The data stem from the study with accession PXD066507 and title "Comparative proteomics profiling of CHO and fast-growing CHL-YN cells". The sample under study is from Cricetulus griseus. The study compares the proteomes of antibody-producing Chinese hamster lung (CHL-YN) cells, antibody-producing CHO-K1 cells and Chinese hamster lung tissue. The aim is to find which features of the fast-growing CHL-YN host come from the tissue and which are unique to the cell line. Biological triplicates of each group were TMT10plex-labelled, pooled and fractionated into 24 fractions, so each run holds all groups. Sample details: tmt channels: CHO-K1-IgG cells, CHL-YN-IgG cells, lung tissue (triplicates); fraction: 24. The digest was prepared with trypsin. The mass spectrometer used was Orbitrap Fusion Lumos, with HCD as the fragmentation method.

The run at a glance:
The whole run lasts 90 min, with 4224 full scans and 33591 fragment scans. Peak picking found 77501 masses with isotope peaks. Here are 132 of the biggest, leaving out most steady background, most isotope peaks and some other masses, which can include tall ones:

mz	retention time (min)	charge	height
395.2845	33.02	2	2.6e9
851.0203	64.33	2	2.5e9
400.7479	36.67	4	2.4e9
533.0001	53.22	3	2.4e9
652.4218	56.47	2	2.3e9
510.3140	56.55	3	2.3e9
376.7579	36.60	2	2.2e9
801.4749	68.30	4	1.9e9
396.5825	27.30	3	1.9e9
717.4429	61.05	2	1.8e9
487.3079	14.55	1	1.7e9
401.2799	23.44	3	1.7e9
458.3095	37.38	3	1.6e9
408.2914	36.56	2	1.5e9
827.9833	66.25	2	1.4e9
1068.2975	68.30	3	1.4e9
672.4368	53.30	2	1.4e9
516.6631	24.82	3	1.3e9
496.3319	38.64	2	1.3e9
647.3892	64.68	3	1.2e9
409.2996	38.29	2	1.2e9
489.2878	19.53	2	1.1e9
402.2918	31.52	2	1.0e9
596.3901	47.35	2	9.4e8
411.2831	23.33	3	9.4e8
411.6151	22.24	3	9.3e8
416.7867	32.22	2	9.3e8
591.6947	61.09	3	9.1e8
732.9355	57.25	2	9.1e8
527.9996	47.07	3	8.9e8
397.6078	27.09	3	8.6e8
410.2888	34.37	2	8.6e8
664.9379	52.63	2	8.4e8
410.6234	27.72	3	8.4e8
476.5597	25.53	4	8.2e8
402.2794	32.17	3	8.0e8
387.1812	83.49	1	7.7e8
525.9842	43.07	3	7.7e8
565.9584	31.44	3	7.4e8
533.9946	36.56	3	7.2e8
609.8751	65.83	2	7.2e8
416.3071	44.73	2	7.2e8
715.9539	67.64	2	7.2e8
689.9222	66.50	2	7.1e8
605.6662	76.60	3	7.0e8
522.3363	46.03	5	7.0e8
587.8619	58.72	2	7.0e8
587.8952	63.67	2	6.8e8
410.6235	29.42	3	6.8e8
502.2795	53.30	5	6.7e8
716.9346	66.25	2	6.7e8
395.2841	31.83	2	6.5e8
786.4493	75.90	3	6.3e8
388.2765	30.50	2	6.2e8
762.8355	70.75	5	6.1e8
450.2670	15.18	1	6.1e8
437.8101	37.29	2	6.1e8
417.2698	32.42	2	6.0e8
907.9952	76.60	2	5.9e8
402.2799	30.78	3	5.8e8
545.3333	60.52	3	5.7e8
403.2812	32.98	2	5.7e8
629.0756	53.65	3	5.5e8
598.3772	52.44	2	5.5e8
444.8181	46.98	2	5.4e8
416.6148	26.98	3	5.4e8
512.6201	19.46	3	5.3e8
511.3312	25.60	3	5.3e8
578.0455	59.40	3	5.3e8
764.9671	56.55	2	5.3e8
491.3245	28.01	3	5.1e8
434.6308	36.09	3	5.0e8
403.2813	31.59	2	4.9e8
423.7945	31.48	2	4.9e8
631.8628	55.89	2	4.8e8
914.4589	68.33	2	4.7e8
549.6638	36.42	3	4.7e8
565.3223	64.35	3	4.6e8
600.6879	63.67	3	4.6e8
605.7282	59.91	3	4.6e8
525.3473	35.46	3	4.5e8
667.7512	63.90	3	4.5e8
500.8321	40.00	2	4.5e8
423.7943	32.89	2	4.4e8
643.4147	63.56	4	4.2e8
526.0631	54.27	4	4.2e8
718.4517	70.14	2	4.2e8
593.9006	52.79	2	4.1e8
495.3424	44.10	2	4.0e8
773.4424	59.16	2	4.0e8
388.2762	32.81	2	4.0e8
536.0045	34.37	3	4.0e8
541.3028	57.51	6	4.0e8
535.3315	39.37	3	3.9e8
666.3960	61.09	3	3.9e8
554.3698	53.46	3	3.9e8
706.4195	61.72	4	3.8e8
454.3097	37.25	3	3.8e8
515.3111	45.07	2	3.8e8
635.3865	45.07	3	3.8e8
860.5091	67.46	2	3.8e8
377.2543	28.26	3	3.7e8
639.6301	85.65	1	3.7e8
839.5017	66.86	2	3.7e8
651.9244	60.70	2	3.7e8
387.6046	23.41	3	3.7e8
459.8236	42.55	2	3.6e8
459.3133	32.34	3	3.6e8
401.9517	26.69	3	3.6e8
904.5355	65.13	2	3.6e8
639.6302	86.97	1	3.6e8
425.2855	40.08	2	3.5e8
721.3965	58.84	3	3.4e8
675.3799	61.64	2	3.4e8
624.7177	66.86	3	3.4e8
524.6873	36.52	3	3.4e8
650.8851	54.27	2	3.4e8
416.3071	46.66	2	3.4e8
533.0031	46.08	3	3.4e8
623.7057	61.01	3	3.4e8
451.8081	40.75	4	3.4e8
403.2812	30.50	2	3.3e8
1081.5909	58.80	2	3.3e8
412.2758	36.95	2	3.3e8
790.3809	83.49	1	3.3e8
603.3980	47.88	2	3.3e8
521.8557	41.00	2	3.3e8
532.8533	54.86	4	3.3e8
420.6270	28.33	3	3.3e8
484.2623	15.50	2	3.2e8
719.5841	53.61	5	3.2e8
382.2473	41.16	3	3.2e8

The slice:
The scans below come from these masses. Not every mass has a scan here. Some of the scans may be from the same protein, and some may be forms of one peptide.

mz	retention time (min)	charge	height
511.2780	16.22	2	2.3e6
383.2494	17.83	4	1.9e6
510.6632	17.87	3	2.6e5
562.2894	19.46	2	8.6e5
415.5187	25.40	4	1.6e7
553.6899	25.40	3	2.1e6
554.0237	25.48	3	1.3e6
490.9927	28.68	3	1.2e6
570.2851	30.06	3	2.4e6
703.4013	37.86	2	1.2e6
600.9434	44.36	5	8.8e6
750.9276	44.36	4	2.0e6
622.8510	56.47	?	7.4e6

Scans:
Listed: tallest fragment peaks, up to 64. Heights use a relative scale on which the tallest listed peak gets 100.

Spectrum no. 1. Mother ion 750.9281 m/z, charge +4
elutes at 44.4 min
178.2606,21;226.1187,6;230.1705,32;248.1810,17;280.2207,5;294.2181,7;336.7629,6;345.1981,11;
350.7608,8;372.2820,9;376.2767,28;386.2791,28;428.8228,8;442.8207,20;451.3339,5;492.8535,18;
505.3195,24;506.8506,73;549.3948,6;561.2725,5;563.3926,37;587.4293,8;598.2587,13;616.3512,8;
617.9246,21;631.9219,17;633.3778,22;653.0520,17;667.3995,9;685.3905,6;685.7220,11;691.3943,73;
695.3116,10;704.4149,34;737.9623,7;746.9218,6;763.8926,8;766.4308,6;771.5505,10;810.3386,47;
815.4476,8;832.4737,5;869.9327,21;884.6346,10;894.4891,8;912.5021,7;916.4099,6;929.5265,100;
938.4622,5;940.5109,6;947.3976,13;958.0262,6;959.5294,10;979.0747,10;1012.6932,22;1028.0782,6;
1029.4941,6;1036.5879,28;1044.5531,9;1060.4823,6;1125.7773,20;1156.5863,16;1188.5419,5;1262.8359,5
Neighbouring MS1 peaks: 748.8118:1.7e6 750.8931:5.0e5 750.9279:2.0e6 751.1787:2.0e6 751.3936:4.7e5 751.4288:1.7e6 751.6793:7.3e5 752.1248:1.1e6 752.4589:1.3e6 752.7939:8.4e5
Marked peaks: y1 at 376.2767, y2 at 505.3195, y3 at 633.3778, y4 at 704.4149, y5 at 832.4737, y6 at 929.5265, y7 at 1044.5531, y11^2 at 763.8926, y13^2 at 869.9327, y14^2 at 938.4622, b1 at 587.4293, b1^2 at 294.2181, b2^2 at 350.7608, b3 at 771.5505, b3^2 at 386.2791, b4 at 884.6346, b4^2 at 442.8207, b5 at 1012.6932, b5^2 at 506.8506, b6 at 1125.7773, b6^2 at 563.3926, b7 at 1262.8359, b7^2 at 631.9219, b9^2 at 737.9623, b13^2 at 979.0747, b13^3 at 653.0520, b14^2 at 1036.5879, b14^3 at 691.3943, b16^3 at 766.4308, y3-NH3 at 616.3512, y5-NH3 at 815.4476, y6-NH3 at 912.5021, b14-NH3^2 at 1028.0782, int PQ at 226.1187, int PDRNPD at 695.3116, intact tag at 230.1705
Best match: (+229.16)-K(+229.16)LALQLHPDRNPDDPQAQEK(+229.16) - 0.99
From: DnaJ homolog subfamily B member 11 (I79_016100, G3HYG7)

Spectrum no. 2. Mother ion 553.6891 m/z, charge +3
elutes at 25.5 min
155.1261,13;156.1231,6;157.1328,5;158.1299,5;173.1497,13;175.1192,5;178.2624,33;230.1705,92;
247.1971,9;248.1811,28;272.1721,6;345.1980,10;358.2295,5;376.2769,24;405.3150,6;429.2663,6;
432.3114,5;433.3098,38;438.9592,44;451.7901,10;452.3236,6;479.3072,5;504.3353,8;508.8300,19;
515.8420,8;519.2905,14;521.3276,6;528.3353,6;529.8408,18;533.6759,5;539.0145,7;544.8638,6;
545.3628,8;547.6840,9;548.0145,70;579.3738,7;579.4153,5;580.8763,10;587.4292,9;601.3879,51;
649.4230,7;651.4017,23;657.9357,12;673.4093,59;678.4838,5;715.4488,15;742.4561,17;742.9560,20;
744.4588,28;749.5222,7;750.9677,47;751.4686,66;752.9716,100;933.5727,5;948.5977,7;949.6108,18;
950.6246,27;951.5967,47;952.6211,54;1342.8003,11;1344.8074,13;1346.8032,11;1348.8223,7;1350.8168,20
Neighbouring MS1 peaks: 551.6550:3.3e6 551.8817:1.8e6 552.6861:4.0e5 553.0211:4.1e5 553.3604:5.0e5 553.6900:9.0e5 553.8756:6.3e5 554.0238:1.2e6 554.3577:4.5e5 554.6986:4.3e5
Marked peaks: y1 at 376.2769, y3 at 504.3353, y4 at 601.3879, y7^2 at 479.3072, y8^2 at 657.9357, y8^3 at 438.9592, b1 at 345.1980, b4^2 at 451.7901, b5^2 at 529.8408, y8-NH3^2 at 649.4230, b5-NH3^2 at 521.3276, precursor-H2O^3 at 547.6840, precursor-NH3^3 at 548.0145, intact tag at 230.1705
Best match: (+229.16)-DK(+229.16)VTRPGAK(+229.16) - 0.99
From: DnaJ homolog subfamily B member 11 (I79_016100, G3HYG7)

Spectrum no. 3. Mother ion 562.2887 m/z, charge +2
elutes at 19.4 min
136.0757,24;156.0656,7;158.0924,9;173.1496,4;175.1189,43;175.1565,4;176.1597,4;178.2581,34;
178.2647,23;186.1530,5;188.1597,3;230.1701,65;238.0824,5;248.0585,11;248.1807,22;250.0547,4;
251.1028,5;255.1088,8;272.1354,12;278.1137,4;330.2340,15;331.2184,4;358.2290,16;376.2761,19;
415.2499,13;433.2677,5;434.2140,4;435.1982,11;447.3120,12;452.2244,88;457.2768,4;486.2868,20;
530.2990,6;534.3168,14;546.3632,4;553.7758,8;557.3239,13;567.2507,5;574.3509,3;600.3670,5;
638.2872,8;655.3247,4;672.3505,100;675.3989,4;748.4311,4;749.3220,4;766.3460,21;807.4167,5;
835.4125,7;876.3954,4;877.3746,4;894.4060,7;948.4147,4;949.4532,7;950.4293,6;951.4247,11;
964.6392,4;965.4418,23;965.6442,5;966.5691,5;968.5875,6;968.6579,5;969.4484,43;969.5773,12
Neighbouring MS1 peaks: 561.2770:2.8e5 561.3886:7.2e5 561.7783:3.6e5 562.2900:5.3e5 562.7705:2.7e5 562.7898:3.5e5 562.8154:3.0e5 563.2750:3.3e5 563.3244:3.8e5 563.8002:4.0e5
Marked peaks: y1 at 175.1189, y3 at 452.2244, y4 at 567.2507, y5 at 638.2872, y7 at 766.3460, b1 at 358.2290, b2 at 415.2499, b3 at 486.2868, b4 at 557.3239, b5 at 672.3505, b6 at 835.4125, b7 at 949.4532, y1-NH3 at 158.0924, y2-NH3 at 272.1354, y3-H2O at 434.2140, y3-NH3 at 435.1982, y7-NH3 at 749.3220, b5-NH3 at 655.3247, a1 at 330.2340, a6 at 807.4167, precursor-NH3^2 at 553.7758, int YN at 278.1137, immonium Y at 136.0757, intact tag at 230.1701
Best match: (+229.16)-QGAADYNR - 0.99
From: Methionine synthase reductase (Mtrr, A0A8C2M928)

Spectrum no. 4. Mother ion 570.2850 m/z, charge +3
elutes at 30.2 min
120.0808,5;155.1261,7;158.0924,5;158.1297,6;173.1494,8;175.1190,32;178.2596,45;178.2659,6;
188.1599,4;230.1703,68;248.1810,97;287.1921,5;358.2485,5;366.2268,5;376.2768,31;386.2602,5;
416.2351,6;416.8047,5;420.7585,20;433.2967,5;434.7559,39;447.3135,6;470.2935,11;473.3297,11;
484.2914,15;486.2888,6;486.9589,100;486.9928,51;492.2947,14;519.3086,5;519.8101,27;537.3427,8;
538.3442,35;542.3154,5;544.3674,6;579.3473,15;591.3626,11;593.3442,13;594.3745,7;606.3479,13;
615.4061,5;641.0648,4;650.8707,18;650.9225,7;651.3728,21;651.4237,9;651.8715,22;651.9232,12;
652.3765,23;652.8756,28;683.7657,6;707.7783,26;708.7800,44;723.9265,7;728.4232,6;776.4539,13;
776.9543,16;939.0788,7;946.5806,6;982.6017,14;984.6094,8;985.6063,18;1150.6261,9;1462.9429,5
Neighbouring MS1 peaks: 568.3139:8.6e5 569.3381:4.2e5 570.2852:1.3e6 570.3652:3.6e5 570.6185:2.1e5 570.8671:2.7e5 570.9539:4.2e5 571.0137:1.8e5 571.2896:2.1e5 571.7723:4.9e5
Marked peaks: no ion series assigned
Best match: unidentified

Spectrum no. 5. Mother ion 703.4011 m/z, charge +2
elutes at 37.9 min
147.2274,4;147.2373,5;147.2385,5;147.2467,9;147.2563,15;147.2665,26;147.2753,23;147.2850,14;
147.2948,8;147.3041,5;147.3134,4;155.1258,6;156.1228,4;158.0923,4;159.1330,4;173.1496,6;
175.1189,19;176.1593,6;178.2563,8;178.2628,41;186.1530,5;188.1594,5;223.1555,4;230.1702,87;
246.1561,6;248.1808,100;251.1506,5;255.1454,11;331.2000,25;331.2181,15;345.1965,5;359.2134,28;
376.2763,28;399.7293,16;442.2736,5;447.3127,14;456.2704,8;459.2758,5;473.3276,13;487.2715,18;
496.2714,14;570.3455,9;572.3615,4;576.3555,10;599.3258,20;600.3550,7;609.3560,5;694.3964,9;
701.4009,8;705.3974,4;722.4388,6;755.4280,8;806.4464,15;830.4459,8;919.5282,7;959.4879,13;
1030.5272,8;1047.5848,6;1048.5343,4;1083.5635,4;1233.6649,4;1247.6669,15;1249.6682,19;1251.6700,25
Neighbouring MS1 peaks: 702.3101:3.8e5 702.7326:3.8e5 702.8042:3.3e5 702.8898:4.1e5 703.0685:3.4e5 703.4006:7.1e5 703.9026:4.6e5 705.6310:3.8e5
Marked peaks: y1 at 376.2763, y2 at 447.3127, y3 at 576.3555, y4 at 705.3974, y5 at 806.4464, y6 at 919.5282, y7 at 1047.5848, b1 at 359.2134, b2 at 487.2715, b3 at 600.3550, b4 at 701.4009, b5 at 830.4459, b6 at 959.4879, b7 at 1030.5272, a1 at 331.2181, a2 at 459.2758, a3 at 572.3615, precursor-H2O^2 at 694.3964, intact tag at 230.1702
Best match: (+229.16)-EQLTEEAK(+229.16) - 0.99
From: DnaJ homolog subfamily B member 11 (I79_016100, G3HYG7)

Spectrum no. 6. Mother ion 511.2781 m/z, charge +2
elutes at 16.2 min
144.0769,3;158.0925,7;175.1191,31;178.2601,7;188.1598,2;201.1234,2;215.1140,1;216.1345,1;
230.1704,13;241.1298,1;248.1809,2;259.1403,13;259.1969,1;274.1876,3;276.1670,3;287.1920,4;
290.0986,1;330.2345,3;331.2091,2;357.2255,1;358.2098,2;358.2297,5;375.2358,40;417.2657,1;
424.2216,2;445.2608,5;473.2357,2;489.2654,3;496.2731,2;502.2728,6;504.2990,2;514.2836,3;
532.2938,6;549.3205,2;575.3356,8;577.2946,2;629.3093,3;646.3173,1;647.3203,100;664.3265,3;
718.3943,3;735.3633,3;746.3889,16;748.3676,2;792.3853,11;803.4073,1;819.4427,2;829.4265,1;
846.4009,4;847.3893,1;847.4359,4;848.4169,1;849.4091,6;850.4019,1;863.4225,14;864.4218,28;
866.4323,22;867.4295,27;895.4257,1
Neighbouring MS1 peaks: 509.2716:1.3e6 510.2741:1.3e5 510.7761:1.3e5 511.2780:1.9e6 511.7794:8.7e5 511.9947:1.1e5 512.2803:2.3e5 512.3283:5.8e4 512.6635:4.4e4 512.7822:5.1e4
Marked peaks: y1 at 175.1191, y2 at 276.1670, y3 at 375.2358, y5 at 577.2946, y6 at 664.3265, y7 at 735.3633, b1 at 287.1920, b2 at 358.2297, b3 at 445.2608, b4 at 532.2938, b5 at 647.3203, b6 at 746.3889, b7 at 847.4359, y1-NH3 at 158.0925, y2-NH3 at 259.1403, y3-H2O at 357.2255, y3-NH3 at 358.2098, y4-NH3 at 473.2357, y6-H2O at 646.3173, b4-H2O at 514.2836, b5-H2O at 629.3093, b7-H2O at 829.4265, a1 at 259.1969, a2 at 330.2345, a3 at 417.2657, a4 at 504.2990, a6 at 718.3943, a7 at 819.4427, precursor-H2O^2 at 502.2728, int VT at 201.1234, int SSD at 290.0986, intact tag at 230.1704
Best match: (+229.16)-GASSDVTR - 0.99
From: Two pore calcium channel protein 1 (Tpcn1, A0A8C2MHC3)

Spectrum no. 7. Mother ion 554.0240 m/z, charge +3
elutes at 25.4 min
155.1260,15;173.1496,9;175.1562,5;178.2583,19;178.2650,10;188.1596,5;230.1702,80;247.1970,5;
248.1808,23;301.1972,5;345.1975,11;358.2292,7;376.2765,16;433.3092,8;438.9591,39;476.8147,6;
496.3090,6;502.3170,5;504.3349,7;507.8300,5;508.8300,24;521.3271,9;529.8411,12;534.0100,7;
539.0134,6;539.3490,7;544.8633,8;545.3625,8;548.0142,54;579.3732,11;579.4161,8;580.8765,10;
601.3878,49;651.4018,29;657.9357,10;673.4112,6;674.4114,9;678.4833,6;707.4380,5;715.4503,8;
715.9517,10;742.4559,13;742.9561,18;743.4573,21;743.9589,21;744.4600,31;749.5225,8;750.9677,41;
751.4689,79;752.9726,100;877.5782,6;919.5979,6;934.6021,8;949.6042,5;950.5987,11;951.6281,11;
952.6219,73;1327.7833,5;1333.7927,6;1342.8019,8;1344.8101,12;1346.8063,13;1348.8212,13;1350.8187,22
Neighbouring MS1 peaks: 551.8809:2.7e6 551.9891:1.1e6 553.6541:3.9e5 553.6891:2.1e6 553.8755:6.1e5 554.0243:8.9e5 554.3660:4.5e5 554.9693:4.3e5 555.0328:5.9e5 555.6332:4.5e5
Marked peaks: y1 at 376.2765, y3 at 504.3349, y4 at 601.3878, y4^2 at 301.1972, y8^2 at 657.9357, y8^3 at 438.9591, b1 at 345.1975, b5^2 at 529.8411, b5-NH3^2 at 521.3271, precursor-NH3^3 at 548.0142, intact tag at 230.1702
Best match: (+229.16)-DK(+229.16)VTRPGAK(+229.16) with an M+1 precursor - 0.55; or other - 0.45
From: DnaJ homolog subfamily B member 11 (I79_016100, G3HYG7), if the peptide is right

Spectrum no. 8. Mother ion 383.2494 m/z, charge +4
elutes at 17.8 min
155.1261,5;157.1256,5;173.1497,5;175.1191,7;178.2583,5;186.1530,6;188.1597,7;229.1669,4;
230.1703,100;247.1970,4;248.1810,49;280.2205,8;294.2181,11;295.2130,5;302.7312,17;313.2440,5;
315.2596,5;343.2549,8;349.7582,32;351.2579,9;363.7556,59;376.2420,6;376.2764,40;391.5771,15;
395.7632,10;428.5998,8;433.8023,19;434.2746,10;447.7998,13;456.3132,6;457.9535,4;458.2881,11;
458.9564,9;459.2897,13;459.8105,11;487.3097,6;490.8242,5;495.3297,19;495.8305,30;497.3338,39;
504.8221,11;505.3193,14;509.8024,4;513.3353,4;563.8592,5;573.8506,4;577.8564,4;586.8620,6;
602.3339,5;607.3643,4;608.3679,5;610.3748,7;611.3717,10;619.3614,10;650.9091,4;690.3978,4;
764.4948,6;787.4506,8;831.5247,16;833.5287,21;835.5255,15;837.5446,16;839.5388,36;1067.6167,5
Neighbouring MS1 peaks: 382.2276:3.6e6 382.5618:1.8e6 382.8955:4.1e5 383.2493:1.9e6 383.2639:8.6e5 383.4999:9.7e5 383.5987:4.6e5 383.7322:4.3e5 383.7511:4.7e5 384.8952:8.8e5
Marked peaks: y1 at 376.2764, y2 at 505.3193, y3 at 619.3614, y4 at 690.3978, y5 at 787.4506, b1^2 at 294.2181, b4^2 at 456.3132, b5^2 at 513.3353, b6^2 at 577.8564, y2-H2O at 487.3097, y3-NH3 at 602.3339, b2-NH3^2 at 363.7556, b4-NH3^2 at 447.7998, b5-NH3^2 at 504.8221, intact tag at 230.1703
Best match: (+229.16)-K(+229.16)RPANEK(+229.16) - 0.99
From: Telomere length and silencing protein 1 homolog isoform X2 (C6H9orf78, G3IGZ6)

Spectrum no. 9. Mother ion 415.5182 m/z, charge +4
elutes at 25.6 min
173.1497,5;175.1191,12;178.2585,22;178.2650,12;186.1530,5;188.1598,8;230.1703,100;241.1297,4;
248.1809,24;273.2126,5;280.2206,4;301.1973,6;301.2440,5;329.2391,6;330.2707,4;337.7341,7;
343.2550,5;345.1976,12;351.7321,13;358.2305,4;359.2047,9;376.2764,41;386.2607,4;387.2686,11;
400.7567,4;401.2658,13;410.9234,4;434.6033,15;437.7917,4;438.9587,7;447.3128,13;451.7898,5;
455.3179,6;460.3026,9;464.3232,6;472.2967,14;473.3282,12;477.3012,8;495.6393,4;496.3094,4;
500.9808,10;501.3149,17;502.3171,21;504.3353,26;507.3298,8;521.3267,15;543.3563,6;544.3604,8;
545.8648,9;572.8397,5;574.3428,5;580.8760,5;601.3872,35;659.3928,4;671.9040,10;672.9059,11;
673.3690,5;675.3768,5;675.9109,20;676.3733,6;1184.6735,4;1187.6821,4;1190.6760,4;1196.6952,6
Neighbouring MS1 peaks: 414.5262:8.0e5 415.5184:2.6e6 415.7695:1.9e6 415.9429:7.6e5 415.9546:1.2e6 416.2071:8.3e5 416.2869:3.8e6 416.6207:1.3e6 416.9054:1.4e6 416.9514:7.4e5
The same neutral mass as scan 2, at another charge and at about the same time. The peaks in common include scan 2's b1, b4^2, y1, y3, y4 and y8^3.
Marked peaks: y1 at 376.2764, y2 at 447.3128, y3 at 504.3353, y4 at 601.3872, y4^2 at 301.1973, y8^3 at 438.9587, b1 at 345.1976, b2^2 at 351.7321, b3^2 at 401.2658, b4^2 at 451.7898, b5-NH3^2 at 521.3267, intact tag at 230.1703
Best match: (+229.16)-DK(+229.16)VTRPGAK(+229.16) - 0.99
From: DnaJ homolog subfamily B member 11 (I79_016100, G3HYG7)

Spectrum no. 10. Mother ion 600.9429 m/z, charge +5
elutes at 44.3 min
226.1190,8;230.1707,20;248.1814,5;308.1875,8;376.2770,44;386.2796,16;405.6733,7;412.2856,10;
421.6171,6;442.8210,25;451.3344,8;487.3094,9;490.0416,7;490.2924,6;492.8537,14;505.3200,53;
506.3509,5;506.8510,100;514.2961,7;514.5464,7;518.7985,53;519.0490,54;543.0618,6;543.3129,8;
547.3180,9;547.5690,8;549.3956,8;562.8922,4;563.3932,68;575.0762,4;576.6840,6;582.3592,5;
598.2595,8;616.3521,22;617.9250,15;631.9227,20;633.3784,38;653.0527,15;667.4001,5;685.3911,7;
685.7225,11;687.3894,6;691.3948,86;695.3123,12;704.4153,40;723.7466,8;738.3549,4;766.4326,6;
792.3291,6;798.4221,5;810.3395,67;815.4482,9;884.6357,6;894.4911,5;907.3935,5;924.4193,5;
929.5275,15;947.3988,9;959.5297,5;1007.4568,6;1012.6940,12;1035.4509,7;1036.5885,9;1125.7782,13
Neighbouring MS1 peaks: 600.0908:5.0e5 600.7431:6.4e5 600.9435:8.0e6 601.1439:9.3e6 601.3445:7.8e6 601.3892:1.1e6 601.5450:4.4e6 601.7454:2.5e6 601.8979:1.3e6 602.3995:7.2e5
Same neutral mass as scan 1, in a different charge state and at about the same time. The peaks in common include that scan's b14^2, b14^3, b16^3, y1, y2, y3, y4 and y6.
Marked peaks: y1 at 376.2770, y2 at 505.3200, y3 at 633.3784, y4 at 704.4153, y6 at 929.5275, b3^2 at 386.2796, b4 at 884.6357, b4^2 at 442.8210, b5 at 1012.6940, b5^2 at 506.8510, b6 at 1125.7782, b6^2 at 563.3932, b7^2 at 631.9227, b7^3 at 421.6171, b11^3 at 582.3592, b13^3 at 653.0527, b14^2 at 1036.5885, b14^3 at 691.3948, b15^3 at 723.7466, b16^3 at 766.4326, y2-H2O at 487.3094, y3-NH3 at 616.3521, y3-H2O^2 at 308.1875, y4-NH3 at 687.3894, y5-NH3 at 815.4482, int PQ at 226.1190, int PDRNPD at 695.3123, intact tag at 230.1707
Best match: (+229.16)-K(+229.16)LALQLHPDRNPDDPQAQEK(+229.16) - 0.99
From: DnaJ homolog subfamily B member 11 (I79_016100, G3HYG7)

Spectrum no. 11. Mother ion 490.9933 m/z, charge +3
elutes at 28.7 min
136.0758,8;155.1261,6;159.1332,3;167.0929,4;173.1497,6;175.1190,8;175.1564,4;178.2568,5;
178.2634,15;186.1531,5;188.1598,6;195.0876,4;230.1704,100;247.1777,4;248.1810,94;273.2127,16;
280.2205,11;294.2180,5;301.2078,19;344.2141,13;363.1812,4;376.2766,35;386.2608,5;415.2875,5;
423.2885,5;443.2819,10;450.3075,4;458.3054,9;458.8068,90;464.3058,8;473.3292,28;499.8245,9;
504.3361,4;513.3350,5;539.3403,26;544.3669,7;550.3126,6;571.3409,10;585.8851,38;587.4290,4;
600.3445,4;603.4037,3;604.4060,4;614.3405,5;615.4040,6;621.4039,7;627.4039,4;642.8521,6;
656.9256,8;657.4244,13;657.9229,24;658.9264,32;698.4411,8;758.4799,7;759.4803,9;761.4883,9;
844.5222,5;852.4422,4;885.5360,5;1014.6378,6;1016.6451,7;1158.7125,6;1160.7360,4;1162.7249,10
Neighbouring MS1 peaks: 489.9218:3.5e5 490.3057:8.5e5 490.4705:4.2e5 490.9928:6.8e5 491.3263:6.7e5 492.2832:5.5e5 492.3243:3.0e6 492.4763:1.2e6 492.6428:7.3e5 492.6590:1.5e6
Marked peaks: y1 at 376.2766, y2 at 473.3292, y3 at 544.3669, y4 at 615.4040, y7^2 at 585.8851, b1 at 301.2078, b5^2 at 464.3058, b6^2 at 499.8245, b7-H2O^2 at 539.3403, a1 at 273.2127, int PTK(+229.16)A at 627.4039, int PTK(+229.16)AA at 698.4411, intact tag at 230.1704
Best match: (+229.16)-APTK(+229.16)AAPK(+229.16) - 0.99
From: Large ribosomal subunit protein eL24 (Rpl24, A0A8C2M7D0)

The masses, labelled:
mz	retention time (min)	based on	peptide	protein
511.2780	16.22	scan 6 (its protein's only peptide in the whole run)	(+229.16)-GASSDVTR	Tpcn1 (rests on one peptide)
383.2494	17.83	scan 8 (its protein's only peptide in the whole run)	(+229.16)-K(+229.16)RPANEK(+229.16)	C6H9orf78 (rests on one peptide)
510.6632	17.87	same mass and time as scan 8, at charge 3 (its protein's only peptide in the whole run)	(+229.16)-K(+229.16)RPANEK(+229.16)	C6H9orf78 (rests on one peptide)
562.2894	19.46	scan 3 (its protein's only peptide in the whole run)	(+229.16)-QGAADYNR	Mtrr (rests on one peptide)
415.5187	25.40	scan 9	(+229.16)-DK(+229.16)VTRPGAK(+229.16)	DnaJ homolog subfamily B member 11 (G3HYG7)
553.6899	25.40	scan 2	(+229.16)-DK(+229.16)VTRPGAK(+229.16)	DnaJ homolog subfamily B member 11 (G3HYG7)
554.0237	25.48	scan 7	(+229.16)-DK(+229.16)VTRPGAK(+229.16) with an M+1 precursor (uncertain)	DnaJ homolog subfamily B member 11 (G3HYG7), if the peptide is right
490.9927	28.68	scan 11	(+229.16)-APTK(+229.16)AAPK(+229.16)	Rpl24
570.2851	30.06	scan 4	unknown	-
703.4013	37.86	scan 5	(+229.16)-EQLTEEAK(+229.16)	DnaJ homolog subfamily B member 11 (G3HYG7)
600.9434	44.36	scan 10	(+229.16)-K(+229.16)LALQLHPDRNPDDPQAQEK(+229.16)	DnaJ homolog subfamily B member 11 (G3HYG7)
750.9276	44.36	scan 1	(+229.16)-K(+229.16)LALQLHPDRNPDDPQAQEK(+229.16)	DnaJ homolog subfamily B member 11 (G3HYG7)
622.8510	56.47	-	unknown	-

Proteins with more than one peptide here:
- Scans 1, 2, 5, 9 and 10: 3 peptides of DnaJ homolog subfamily B member 11 (I79_016100, G3HYG7). These scans cover residues 48-67, 291-299 and 330-337 of its 359 residues. Scan 7 may belong here too.